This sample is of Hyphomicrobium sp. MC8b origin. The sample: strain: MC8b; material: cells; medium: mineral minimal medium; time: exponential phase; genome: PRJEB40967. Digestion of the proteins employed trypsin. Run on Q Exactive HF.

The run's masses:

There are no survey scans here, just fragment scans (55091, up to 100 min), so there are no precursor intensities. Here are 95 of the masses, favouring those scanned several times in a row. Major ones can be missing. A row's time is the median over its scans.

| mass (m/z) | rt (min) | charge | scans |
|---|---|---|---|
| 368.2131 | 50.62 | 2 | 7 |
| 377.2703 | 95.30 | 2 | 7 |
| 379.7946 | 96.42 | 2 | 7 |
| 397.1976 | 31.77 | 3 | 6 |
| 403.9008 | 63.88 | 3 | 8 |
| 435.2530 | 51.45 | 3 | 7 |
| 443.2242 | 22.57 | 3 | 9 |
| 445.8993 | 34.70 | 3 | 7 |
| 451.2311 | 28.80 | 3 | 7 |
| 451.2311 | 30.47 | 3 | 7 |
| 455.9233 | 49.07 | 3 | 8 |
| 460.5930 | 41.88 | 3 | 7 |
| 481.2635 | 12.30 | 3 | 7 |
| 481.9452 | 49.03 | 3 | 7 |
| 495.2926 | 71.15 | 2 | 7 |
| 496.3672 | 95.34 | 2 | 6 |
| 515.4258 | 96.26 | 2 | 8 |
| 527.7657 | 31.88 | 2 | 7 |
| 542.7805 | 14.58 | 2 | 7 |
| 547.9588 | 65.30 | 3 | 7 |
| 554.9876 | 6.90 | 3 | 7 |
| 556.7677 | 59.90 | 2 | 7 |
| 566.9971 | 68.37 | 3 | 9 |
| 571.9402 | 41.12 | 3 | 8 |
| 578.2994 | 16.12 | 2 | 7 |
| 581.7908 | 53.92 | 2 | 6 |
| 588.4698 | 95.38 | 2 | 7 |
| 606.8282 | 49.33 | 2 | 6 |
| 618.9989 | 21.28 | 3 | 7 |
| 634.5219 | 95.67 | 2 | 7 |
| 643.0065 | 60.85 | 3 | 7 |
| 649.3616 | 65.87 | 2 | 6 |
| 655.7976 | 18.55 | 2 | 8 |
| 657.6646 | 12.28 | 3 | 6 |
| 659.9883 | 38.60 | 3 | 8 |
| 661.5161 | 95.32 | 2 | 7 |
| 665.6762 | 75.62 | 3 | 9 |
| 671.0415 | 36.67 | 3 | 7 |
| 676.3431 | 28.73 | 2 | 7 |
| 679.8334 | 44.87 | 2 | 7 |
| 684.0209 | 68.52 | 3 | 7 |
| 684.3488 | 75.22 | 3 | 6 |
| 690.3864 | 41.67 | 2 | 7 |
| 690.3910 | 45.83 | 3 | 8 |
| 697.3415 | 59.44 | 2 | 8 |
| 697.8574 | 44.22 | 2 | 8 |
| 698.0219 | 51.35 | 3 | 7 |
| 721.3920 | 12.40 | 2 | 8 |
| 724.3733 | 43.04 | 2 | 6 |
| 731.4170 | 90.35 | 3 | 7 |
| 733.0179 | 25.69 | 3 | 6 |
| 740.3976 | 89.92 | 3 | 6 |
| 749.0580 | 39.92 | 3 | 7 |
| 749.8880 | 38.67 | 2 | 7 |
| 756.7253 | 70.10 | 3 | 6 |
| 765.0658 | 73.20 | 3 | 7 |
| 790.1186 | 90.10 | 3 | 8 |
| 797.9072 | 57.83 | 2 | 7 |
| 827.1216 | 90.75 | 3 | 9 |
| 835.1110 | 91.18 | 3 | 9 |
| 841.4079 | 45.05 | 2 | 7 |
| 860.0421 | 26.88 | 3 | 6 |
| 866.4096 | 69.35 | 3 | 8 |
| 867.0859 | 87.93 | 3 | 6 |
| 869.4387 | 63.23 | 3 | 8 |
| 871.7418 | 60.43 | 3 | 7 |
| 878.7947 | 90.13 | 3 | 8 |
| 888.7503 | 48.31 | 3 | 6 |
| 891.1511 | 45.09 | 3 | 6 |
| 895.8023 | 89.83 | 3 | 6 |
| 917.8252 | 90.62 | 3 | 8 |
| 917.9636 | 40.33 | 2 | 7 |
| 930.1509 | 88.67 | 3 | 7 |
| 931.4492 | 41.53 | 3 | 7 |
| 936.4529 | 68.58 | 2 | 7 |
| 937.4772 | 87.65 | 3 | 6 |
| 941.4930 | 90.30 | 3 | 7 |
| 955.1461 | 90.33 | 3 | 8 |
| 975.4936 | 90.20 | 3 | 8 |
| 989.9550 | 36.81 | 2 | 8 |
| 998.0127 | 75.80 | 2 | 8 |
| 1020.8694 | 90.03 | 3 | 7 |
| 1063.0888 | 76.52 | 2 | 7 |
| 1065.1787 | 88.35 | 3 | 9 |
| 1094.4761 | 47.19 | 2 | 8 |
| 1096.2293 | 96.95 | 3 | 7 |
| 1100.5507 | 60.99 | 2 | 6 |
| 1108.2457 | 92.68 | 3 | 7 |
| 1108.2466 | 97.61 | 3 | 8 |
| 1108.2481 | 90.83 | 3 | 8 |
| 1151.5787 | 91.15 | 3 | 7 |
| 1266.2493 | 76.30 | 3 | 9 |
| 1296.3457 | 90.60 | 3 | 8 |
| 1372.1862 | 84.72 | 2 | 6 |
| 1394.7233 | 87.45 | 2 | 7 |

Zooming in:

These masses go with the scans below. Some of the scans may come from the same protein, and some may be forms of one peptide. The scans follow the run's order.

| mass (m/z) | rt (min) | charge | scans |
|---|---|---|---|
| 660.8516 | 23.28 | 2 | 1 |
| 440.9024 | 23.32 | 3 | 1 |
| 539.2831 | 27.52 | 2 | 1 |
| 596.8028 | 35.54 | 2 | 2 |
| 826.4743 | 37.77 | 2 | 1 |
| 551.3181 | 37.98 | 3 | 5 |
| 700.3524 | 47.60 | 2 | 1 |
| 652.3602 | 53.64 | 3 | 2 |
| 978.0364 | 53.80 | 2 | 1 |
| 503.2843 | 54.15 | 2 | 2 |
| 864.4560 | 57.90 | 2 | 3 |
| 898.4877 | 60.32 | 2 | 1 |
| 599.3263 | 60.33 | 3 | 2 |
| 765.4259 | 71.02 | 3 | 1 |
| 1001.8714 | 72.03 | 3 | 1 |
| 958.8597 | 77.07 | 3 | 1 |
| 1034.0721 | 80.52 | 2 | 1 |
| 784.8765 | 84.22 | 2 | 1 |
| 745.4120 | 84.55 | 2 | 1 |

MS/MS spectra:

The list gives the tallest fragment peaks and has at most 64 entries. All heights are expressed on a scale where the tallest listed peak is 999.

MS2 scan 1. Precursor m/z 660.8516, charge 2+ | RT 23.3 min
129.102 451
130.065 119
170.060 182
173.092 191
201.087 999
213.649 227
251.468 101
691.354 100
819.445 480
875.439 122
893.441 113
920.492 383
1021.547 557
Explained peaks:
y8: 819.45
y9 +T: 920.49
y10 +T: 1021.55
b2 +AE: 201.09
y1-H2O: 129.10
a2: 173.09
Likeliest peptide: AEVTTGGMLASRK
Match probability: 90%

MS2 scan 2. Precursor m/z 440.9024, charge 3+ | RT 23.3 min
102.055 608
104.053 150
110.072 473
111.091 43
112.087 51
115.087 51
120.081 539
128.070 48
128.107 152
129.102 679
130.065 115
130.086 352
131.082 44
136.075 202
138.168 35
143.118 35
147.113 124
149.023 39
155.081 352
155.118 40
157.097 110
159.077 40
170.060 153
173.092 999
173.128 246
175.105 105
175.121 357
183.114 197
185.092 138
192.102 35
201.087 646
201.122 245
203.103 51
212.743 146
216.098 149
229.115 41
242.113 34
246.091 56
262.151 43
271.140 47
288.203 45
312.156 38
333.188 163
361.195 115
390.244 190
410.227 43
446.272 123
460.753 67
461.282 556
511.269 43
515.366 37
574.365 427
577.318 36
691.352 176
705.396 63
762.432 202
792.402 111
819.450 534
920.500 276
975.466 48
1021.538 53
The same neutral mass as scan 1, at another charge and at about the same time. Shared peaks include that scan's b2, y8, y9 and y10.
Explained peaks:
y1 +K: 147.11
y3 +SR: 390.24
y4 +A: 461.28
y5 +L: 574.37
y6 +M: 705.40
y7 +G: 762.43
y8 +G: 819.45
y8^2+: 410.23
y9 +T: 920.50
y9^2+: 460.75
y10 +T: 1021.54
y10^2+: 511.27
b2 +AE: 201.09
y1-H2O: 129.10
y1-NH3: 130.09
a2: 173.09
internal-TG-CO: 131.08
internal-TG: 159.08
internal-VT-CO: 173.13
internal-VT-H2O: 183.11
internal-TT-H2O: 185.09
internal-VT: 201.12
internal-TT: 203.10
internal-TGG: 216.10
internal-GGM: 246.09
Imm-E: 102.06
Imm-M: 104.05
Imm-R-NH3: 112.09
Likeliest peptide: AEVTTGGMLASRK
Match probability: 99%

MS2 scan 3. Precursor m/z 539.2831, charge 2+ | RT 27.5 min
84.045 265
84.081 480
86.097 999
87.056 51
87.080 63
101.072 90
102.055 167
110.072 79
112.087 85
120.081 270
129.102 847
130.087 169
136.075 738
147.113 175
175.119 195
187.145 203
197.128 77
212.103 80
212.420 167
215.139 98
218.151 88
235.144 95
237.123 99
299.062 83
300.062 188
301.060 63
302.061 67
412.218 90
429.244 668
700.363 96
Explained peaks: nothing assigned
Likeliest peptide: no confident match

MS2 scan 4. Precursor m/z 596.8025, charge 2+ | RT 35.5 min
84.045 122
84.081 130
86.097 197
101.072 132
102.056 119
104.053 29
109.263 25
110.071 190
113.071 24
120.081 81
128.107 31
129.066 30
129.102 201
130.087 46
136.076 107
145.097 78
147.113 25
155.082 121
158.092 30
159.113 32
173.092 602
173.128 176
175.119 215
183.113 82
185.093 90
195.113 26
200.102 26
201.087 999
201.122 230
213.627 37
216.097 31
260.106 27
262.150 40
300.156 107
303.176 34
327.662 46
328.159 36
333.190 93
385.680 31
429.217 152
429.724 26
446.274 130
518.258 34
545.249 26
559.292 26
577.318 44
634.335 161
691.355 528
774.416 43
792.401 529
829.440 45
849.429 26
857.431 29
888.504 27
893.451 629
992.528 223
Compared with scan 2, the neutral mass is about 128.09 Da lighter. The peaks in common include that scan's b2. Shifted by that mass: that scan's y3 to 262.15 (y2 here), y4 to 333.19 (y3 here), y5 to 446.27 (y4 here), y7 to 634.34 (y6 here), y8 to 691.36 (y7 here).
Explained peaks:
y1 +R: 175.12
y2 +S: 262.15
y3 +A: 333.19
y4 +L: 446.27
y5 +M: 577.32
y6 +G: 634.34
y7 +G: 691.36
y8 +T: 792.40
y9 +T: 893.45
y10 +V: 992.53
b2 +AE: 201.09
b3 +V: 300.16
y1-NH3: 158.09
a2: 173.09
internal-TGG: 216.10
Imm-E-H2O: 84.05
Imm-L/I: 86.10
Imm-E: 102.06
Imm-M: 104.05
Likeliest peptide: AEVTTGGMLASR
Match probability: 99%

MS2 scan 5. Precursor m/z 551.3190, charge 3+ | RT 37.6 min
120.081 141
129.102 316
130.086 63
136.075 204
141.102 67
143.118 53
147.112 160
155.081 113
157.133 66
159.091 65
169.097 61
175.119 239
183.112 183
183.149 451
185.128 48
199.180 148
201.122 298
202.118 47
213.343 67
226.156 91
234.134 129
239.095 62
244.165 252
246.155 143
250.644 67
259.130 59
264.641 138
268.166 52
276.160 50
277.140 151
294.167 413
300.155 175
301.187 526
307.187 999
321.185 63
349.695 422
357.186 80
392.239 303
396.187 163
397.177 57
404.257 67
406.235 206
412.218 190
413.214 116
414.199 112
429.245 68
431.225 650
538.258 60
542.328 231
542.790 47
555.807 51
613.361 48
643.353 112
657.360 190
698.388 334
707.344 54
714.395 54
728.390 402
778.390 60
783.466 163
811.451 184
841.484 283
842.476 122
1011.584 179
Explained peaks:
y1 +K: 147.11
y2 +P: 244.17
y3 +G: 301.19
y4 +Q: 429.25
y5 +L: 542.33
y6 +D: 657.36
y7 +A: 728.39
y8 +L: 841.48
y10 +GI: 1011.58
b2 +HR: 294.17
b3 +H: 431.23
b4^2+ +P: 264.64
b5^2+ +I: 321.19
b6 +G: 698.39
b6^2+: 349.70
b7^2+ +I: 406.24
b10^2+ +LAD: 555.81
y1-H2O: 129.10
y1-NH3: 130.09
y2-H2O: 226.16
y4-NH3: 412.22
b2-H2O: 276.16
b2-NH3: 277.14
b3-H2O: 413.21
b3-NH3: 414.20
internal-GP: 155.08
internal-LA-CO: 157.13
internal-LA: 185.13
internal-PIG: 268.17
internal-LAD: 300.16
Likeliest peptide: HRHPIGILADLQGPK
Match probability: 99%

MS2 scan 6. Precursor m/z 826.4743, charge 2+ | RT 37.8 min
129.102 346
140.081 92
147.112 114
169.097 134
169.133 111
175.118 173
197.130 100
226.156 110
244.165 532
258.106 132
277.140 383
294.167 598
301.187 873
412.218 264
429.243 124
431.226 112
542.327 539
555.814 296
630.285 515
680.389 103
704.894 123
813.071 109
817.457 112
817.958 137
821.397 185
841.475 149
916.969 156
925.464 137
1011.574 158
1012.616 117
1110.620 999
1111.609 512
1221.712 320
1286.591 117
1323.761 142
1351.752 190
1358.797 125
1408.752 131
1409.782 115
The same neutral mass as scan 5, in a different charge state and at about the same time. Shared peaks include that scan's b10^2+, y1, y2, y3, y4, y5, y8 and y10.
Explained peaks:
y1 +K: 147.11
y2 +P: 244.17
y3 +G: 301.19
y4 +Q: 429.24
y5 +L: 542.33
y8 +LAD: 841.48
y10 +GI: 1011.57
y12 +PI: 1221.71
b2 +HR: 294.17
b3 +H: 431.23
b10: 1110.62
b10^2+: 555.81
b12 +LQ: 1351.75
b13^2+ +G: 704.89
y1-H2O: 129.10
y2-H2O: 226.16
y4-NH3: 412.22
b2-NH3: 277.14
a12: 1323.76
prec-H2O^2+: 817.46
prec-NH3^2+: 817.96
Likeliest peptide: HRHPIGILADLQGPK
Match probability: 99%

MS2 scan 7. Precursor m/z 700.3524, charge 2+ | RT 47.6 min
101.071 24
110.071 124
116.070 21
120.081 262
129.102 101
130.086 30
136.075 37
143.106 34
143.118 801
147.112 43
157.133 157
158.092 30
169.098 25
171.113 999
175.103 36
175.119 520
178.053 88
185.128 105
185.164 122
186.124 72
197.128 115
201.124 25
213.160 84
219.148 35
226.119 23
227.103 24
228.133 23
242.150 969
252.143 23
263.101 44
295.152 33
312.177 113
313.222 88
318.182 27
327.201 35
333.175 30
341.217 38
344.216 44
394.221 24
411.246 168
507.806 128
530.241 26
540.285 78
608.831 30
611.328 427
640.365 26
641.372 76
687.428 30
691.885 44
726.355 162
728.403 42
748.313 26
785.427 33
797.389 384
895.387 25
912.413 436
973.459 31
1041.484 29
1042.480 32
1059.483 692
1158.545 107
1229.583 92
Explained peaks: nothing assigned
Likeliest peptide: no peptide assigned

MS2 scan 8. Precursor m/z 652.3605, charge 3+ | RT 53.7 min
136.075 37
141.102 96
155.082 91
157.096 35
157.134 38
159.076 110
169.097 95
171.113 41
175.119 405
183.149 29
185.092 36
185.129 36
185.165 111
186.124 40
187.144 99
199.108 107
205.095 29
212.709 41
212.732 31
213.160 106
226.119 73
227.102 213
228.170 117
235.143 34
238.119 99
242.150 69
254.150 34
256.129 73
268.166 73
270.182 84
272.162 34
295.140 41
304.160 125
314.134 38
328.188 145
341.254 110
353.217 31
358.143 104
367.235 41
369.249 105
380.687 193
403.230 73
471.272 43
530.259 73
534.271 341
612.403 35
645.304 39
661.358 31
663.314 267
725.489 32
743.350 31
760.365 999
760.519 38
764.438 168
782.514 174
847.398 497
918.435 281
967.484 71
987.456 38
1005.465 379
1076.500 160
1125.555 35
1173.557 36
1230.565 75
Explained peaks:
y1 +R: 175.12
y2 +E: 304.16
y3 +V: 403.23
y4 +M: 534.27
y5 +E: 663.31
y7 +AP(+15.99): 847.40
y8 +A: 918.44
y9 +S: 1005.47
y10 +A: 1076.50
y11 +P: 1173.56
b2 +VK: 228.17
b3 +I: 341.25
b6 +VAT: 612.40
b7 +L: 725.49
b8 +G: 782.51
y5-H2O: 645.30
y9-H2O: 987.46
internal-PA-CO: 141.10
internal-GP: 155.08
internal-AP(+15.99)-CO: 157.10
internal-AS: 159.08
internal-PA: 169.10
internal-VA: 171.11
internal-AP(+15.99): 185.09
internal-IV-CO: 185.17
internal-IV: 213.16
internal-GPA: 226.12
internal-PAS-H2O: 238.12
internal-VAT-H2O: 254.15
internal-PAS: 256.13
internal-LGP: 268.17
internal-VAT: 272.16
internal-AP(+15.99)E: 314.13
Likeliest peptide: VKIVATLGPASAAP(+15.99)EMVER
Match probability: 60%
Other candidates: VKIVATLGPASAAPEM(+15.99)VER 40%

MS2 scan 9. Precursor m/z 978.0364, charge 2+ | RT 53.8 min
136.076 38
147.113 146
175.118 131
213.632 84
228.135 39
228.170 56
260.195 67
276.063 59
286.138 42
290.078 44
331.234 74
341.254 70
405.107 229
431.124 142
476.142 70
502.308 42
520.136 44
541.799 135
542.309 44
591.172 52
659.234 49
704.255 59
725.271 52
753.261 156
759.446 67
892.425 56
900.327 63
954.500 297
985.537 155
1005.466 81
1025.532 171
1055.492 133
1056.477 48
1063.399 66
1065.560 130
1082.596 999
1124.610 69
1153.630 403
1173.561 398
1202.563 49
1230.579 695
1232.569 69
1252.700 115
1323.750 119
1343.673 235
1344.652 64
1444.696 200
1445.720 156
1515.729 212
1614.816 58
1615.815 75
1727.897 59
Explained peaks:
y1 +R: 175.12
y9: 1005.47
y11 +PA: 1173.56
y12 +G: 1230.58
y13 +L: 1343.67
y14 +T: 1444.70
y15 +A: 1515.73
y16 +V: 1614.82
y17 +I: 1727.90
b2 +VK: 228.17
b3 +I: 341.25
y16 M+1: 1615.82
Likeliest peptide: VKIVATLGPASAAPEM(+15.99)VER
Match probability: 99%

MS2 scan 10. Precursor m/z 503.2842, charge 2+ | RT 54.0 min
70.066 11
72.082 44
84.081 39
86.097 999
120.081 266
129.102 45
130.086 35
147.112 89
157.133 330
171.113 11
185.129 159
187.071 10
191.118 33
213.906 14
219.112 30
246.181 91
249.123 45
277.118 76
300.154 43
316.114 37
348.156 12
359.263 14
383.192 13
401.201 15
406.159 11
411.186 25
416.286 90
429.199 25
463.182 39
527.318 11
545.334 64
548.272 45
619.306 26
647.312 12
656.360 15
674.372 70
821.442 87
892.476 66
Explained peaks:
y1 +K: 147.11
y2 +V: 246.18
y3 +L: 359.26
y4 +G: 416.29
y5 +E: 545.33
y6 +E: 674.37
y7 +F: 821.44
y8 +A: 892.48
b2 +IA: 185.13
b6: 647.31
y1-H2O: 129.10
y1-NH3: 130.09
y5-H2O: 527.32
y6-H2O: 656.36
a2: 157.13
a6: 619.31
internal-GL: 171.11
internal-EG: 187.07
internal-AF-CO: 191.12
internal-AF: 219.11
internal-FE-CO: 249.12
internal-FE: 277.12
internal-EGL: 300.15
internal-EEG: 316.11
internal-AFE: 348.16
internal-FEE: 406.16
internal-EEGL: 429.20
internal-FEEG: 463.18
Imm-V: 72.08
Imm-K-NH3: 84.08
Imm-L/I: 86.10
Imm-F: 120.08
Likeliest peptide: IAFEEGLVK
Match probability: 99%

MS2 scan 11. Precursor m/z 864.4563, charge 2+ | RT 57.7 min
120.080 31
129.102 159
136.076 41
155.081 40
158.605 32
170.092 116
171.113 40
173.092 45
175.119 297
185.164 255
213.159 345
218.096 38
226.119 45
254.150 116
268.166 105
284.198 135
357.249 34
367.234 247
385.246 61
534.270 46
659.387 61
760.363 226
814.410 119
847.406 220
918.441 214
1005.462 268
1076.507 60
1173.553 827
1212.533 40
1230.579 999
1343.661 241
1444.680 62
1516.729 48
Against scan 9, this peptide measures about 227.16 Da lighter. Shared peaks include scan 9's y1, y9, y11, y12 and y13.
Explained peaks:
y1 +R: 175.12
y7: 847.41
y8 +A: 918.44
y9 +S: 1005.46
y10 +A: 1076.51
y11 +P: 1173.55
y12 +G: 1230.58
y13 +L: 1343.66
b2 +IV: 213.16
b3 +A: 284.20
b4 +T: 385.25
b4-H2O: 367.23
a2: 185.16
a4: 357.25
internal-GP: 155.08
internal-VA: 171.11
internal-AT: 173.09
internal-GPA: 226.12
internal-LGP: 268.17
Likeliest peptide: IVATLGPASAAPEM(+15.99)VER
Match probability: 98%

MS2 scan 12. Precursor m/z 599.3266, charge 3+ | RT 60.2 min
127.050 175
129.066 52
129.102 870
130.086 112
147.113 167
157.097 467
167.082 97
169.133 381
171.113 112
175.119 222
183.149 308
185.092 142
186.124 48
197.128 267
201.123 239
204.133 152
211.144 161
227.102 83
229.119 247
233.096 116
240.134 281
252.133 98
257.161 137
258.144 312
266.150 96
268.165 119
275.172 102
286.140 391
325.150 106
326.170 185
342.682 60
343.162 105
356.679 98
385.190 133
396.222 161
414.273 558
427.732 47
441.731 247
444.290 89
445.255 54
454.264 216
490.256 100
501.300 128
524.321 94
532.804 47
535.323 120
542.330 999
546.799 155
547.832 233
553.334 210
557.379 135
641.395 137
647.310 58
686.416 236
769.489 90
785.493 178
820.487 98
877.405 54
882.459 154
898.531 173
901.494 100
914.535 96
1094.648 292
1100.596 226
Explained peaks:
y1 +K: 147.11
y2 +Q: 275.17
y5 +PGI: 542.33
y6 +V: 641.40
y7 +K: 769.49
y8 +E: 898.53
y10 +PV: 1094.65
y10^2+: 547.83
b3 +GDL: 286.14
b4 +G: 343.16
y1-H2O: 129.10
y1-NH3: 130.09
y2-H2O: 257.16
b4-H2O: 325.15
a3: 258.14
internal-PGI: 268.17
internal-PVE: 326.17
internal-PGIQ: 396.22
internal-PVEK: 454.26
internal-PVEKV: 553.33
Likeliest peptide: GDLGVEMPVEKVPGIQK
Match probability: 99%

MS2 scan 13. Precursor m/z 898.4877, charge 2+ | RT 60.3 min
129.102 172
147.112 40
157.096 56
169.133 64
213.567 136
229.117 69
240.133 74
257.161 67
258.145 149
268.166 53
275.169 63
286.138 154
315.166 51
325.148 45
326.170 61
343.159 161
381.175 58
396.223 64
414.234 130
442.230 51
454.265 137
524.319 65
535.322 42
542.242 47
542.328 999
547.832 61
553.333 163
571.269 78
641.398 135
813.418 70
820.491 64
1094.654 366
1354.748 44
Same neutral mass as scan 12, at another charge and at about the same time. Recurring here: scan 12's b3, b4, y1, y2, y5, y6, y10 and y10^2+.
Explained peaks:
y1 +K: 147.11
y2 +Q: 275.17
y5 +PGI: 542.33
y6 +V: 641.40
y10: 1094.65
y10^2+: 547.83
y12 +EM: 1354.75
b3 +GDL: 286.14
b4 +G: 343.16
b5 +V: 442.23
b6 +E: 571.27
y1-H2O: 129.10
y2-H2O: 257.16
b4-H2O: 325.15
a3: 258.15
a4: 315.17
a5: 414.23
internal-GV: 157.10
internal-DL: 229.12
internal-PGI: 268.17
internal-PVE: 326.17
internal-PGIQ: 396.22
internal-PVEK: 454.27
internal-PVEKV: 553.33
Likeliest peptide: GDLGVEMPVEKVPGIQK
Match probability: 99%

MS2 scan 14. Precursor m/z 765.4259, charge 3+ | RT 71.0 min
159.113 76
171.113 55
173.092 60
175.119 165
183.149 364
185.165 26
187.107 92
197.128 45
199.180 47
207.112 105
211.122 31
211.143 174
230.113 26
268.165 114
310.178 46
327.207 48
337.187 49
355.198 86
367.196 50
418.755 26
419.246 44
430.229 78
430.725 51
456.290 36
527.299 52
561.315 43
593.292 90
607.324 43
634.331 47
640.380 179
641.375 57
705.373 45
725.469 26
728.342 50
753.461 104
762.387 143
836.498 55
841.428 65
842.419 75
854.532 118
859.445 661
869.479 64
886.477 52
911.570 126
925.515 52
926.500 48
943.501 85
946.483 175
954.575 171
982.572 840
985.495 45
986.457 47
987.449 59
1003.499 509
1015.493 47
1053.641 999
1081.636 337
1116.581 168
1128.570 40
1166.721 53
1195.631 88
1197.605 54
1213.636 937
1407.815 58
Explained peaks:
y1 +R: 175.12
y3 +MI: 419.25
y5 +TN: 634.33
y6 +A: 705.37
y7 +G: 762.39
y8 +P: 859.45
y8^2+: 430.23
y9 +S: 946.48
y10 +G: 1003.50
y11 +L: 1116.58
y12 +P: 1213.64
y12^2+: 607.32
b11: 1081.64
y8-H2O: 841.43
y8-NH3: 842.42
y10-H2O: 985.50
y10-NH3: 986.46
y12-H2O: 1195.63
b2-NH3: 211.12
a11: 1053.64
internal-GI: 171.11
internal-TA: 173.09
internal-IP-CO: 183.15
internal-IP: 211.14
internal-TAG: 230.11
internal-GIP: 268.17
internal-PLGS: 355.20
Likeliest peptide: AREGVLITAGIPLGSPGATNMIR
Match probability: 90%

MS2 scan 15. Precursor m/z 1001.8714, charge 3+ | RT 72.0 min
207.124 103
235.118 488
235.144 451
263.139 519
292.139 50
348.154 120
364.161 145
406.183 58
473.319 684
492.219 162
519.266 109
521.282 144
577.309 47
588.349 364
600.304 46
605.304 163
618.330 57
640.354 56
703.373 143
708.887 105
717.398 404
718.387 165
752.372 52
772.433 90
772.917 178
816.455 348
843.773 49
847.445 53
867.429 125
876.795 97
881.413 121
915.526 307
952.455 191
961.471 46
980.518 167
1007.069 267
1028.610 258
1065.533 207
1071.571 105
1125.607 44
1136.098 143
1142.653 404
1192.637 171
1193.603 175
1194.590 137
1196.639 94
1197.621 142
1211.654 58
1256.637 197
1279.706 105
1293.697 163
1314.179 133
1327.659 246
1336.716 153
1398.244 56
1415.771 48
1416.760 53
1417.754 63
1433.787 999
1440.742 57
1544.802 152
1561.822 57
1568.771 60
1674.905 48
Explained peaks:
y4: 473.32
y5 +D: 588.35
y6 +D: 703.37
y7 +L: 816.46
y8 +V: 915.53
y9 +L: 1028.61
y23^2+: 1314.18
b2 +VY: 263.14
y14-NH3^2+: 772.43
b22-H2O^2+: 1256.64
a2: 235.14
internal-PGH: 292.14
internal-FEA: 348.15
Likeliest peptide: VYLPHPQIFEAM(+15.99)QPGHLLVLDDGKLR isolated at M+1
Match probability: 45%
Other candidates: VYLPHPQIFEAMQP(+15.99)GHLLVLDDGKLR isolated at M+1 30%; another sequence or form 25%

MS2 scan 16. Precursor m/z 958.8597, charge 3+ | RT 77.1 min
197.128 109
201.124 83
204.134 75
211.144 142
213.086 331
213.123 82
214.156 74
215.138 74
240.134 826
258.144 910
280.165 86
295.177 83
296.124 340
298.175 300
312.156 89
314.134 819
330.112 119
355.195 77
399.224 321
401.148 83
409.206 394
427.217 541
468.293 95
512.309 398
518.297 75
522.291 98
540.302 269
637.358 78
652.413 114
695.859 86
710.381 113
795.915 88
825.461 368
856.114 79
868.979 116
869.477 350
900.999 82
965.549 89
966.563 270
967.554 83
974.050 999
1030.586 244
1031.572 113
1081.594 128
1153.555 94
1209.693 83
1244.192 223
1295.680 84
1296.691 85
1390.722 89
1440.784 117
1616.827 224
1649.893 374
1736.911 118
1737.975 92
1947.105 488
Explained peaks:
y4: 468.29
y6 +LA: 652.41
y9 +KAD: 966.56
y10 +D: 1081.59
y11 +K: 1209.69
y15^2+: 825.46
y16^2+ +S: 868.98
y18 +PI: 1947.11
y18^2+: 974.05
y19^2+ +L: 1030.59
b3 +GIS: 258.14
b3-H2O: 240.13
internal-TL-H2O: 197.13
internal-IS: 201.12
internal-LP: 211.14
internal-PD: 213.09
internal-TL: 215.14
internal-PIS-H2O: 280.17
internal-PDT-H2O: 296.12
internal-PIS: 298.18
internal-PDT: 314.13
internal-SPLT: 399.22
internal-PDTL: 427.22
internal-PDTLL: 540.30
internal-PDTLLP: 637.36
Likeliest peptide: GISMPDTLLPISPLTEKDKADLAHALK
Match probability: 90%

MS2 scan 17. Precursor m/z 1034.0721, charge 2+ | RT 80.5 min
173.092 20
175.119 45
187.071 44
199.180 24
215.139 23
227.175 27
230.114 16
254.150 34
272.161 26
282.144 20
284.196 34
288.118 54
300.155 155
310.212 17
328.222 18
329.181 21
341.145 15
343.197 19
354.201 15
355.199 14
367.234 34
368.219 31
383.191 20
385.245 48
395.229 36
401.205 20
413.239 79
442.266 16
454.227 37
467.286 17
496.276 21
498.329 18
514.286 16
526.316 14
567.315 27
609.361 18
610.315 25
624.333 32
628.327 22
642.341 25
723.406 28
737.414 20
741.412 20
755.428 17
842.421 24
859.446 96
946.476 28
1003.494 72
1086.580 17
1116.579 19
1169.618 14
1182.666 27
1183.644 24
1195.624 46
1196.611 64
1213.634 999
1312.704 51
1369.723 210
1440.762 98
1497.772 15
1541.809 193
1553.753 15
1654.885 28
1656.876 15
Relative to scan 14, this peptide measures about 227.13 Da lighter. Recurring here: that scan's y1, y8, y9, y10, y11 and y12.
Explained peaks:
y1 +R: 175.12
y8: 859.45
y9 +S: 946.48
y10 +G: 1003.49
y11 +L: 1116.58
y12 +P: 1213.63
b2 +EG: 187.07
b8: 741.41
y8-NH3: 842.42
y12-H2O: 1195.62
y12-NH3: 1196.61
b8-H2O: 723.41
internal-TA: 173.09
internal-LI-CO: 199.18
internal-IT: 215.14
internal-LI: 227.18
internal-TAG: 230.11
internal-LIT-H2O: 310.21
internal-LIT: 328.22
internal-ITAG: 343.20
internal-PLGS: 355.20
Likeliest peptide: EGVLITAGIPLGSPGATNMIR
Match probability: 70%
Other candidates: EGLVITAGIPLGSPGATNMIR 20%

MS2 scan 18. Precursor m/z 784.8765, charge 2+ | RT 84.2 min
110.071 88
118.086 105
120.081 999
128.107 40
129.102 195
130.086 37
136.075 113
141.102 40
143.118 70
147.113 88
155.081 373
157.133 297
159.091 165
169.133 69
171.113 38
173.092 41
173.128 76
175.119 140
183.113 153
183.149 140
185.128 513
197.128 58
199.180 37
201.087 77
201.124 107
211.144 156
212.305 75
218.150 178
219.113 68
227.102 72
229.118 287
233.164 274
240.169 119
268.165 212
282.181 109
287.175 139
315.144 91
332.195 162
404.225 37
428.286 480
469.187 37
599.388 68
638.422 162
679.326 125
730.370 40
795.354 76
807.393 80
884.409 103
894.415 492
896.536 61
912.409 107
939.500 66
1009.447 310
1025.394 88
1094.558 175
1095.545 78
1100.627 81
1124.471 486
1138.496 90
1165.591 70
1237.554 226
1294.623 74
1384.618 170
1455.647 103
Explained peaks:
y1 +V: 118.09
y4 +AE(+21.98)E: 469.19
y6 +PI: 679.33
y8 +GA: 807.39
y9 +S: 894.42
y11 +DE: 1138.50
y12 +V: 1237.55
y13 +F: 1384.62
y14 +A: 1455.65
b2 +IA: 185.13
b3 +F: 332.20
y2-H2O: 229.12
a2: 157.13
internal-API: 282.18
Imm-F: 120.08
Likeliest peptide: IAFVDESGAPIAEEV plus a sodium ion in place of a proton (+21.982 Da), site not determined
Match probability: 90%

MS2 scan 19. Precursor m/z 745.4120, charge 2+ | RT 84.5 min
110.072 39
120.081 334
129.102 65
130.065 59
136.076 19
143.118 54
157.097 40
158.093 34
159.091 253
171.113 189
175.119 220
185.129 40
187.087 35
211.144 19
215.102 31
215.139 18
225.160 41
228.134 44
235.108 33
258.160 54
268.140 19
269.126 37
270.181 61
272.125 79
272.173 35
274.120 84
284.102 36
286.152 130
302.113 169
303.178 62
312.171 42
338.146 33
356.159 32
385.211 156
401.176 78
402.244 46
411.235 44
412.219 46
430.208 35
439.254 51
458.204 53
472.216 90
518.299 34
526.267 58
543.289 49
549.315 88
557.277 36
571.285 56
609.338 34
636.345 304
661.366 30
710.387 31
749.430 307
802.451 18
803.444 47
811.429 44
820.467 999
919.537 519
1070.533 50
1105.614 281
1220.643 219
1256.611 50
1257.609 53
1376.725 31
Explained peaks:
y1 +R: 175.12
y2 +Q: 303.18
y3 +V: 402.24
y4 +F: 549.32
y5 +S: 636.35
y6 +L: 749.43
y7 +A: 820.47
y8 +V: 919.54
y9 +W: 1105.61
y10 +D: 1220.64
y12 +GV: 1376.73
b2 +LG: 171.11
b3 +V: 270.18
b4 +D: 385.21
b5 +W: 571.29
y1-NH3: 158.09
y2-NH3: 286.15
y7-H2O: 802.45
y7-NH3: 803.44
a2: 143.12
a5: 543.29
internal-GV-CO: 129.10
internal-GV: 157.10
internal-AL: 185.13
internal-VD: 215.10
internal-VQ: 228.13
internal-SF: 235.11
internal-GVD: 272.13
internal-DW-CO: 274.12
internal-DW: 302.11
internal-GVDW: 458.20
internal-DWVA: 472.22
Imm-F: 120.08
Imm-W: 159.09
Likeliest peptide: LGVDWVALSFVQR
Match probability: 99%

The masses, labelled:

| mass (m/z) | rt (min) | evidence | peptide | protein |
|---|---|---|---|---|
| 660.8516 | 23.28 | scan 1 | AEVTTGGMLASRK | Pyruvate kinase (N0BF41) |
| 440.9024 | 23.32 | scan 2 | AEVTTGGMLASRK | Pyruvate kinase (N0BF41) |
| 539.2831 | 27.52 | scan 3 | not assigned | - |
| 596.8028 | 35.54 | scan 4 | AEVTTGGMLASR | Pyruvate kinase (N0BF41) |
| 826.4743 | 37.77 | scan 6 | HRHPIGILADLQGPK | Pyruvate kinase (N0BF41) |
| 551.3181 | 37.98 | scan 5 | HRHPIGILADLQGPK | Pyruvate kinase (N0BF41) |
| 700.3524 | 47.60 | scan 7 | not assigned | - |
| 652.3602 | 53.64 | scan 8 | VKIVATLGPASAAP(+15.99)EMVER (site uncertain) | Pyruvate kinase (N0BF41) |
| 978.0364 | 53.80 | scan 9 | VKIVATLGPASAAPEM(+15.99)VER | Pyruvate kinase (N0BF41) |
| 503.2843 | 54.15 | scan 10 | IAFEEGLVK | Pyruvate kinase (N0BF41) |
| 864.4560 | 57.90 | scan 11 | IVATLGPASAAPEM(+15.99)VER | Pyruvate kinase (N0BF41) |
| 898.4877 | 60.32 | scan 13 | GDLGVEMPVEKVPGIQK | a variant or close relative of Pyruvate kinase (N0BF41) |
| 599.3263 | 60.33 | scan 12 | GDLGVEMPVEKVPGIQK | a variant or close relative of Pyruvate kinase (N0BF41) |
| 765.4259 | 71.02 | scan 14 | AREGVLITAGIPLGSPGATNMIR | Pyruvate kinase (N0BF41) |
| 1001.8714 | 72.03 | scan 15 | VYLPHPQIFEAM(+15.99)QPGHLLVLDDGKLR isolated at M+1 (only a guess) | Pyruvate kinase (N0BF41), if the peptide is right |
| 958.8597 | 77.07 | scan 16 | GISMPDTLLPISPLTEKDKADLAHALK | Pyruvate kinase (N0BF41) |
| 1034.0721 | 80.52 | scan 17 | EGVLITAGIPLGSPGATNMIR (uncertain) | Pyruvate kinase (N0BF41), if the peptide is right |
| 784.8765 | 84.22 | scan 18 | IAFVDESGAPIAEEV with a sodium ion in place of a proton (+21.982 Da); the site is not settled | Pyruvate kinase (N0BF41) |
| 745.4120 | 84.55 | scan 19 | LGVDWVALSFVQR | Pyruvate kinase (N0BF41) |

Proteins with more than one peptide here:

- Scans 1, 2, 4, 5, 6, 8, 9, 10, 11, 12, 13, 14, 16, 18 and 19: 11 peptides of Pyruvate kinase (HYPDE_36823, N0BF41, Hyphomicrobium denitrificans) or of its close relatives. Scans 15 and 17 may belong here too.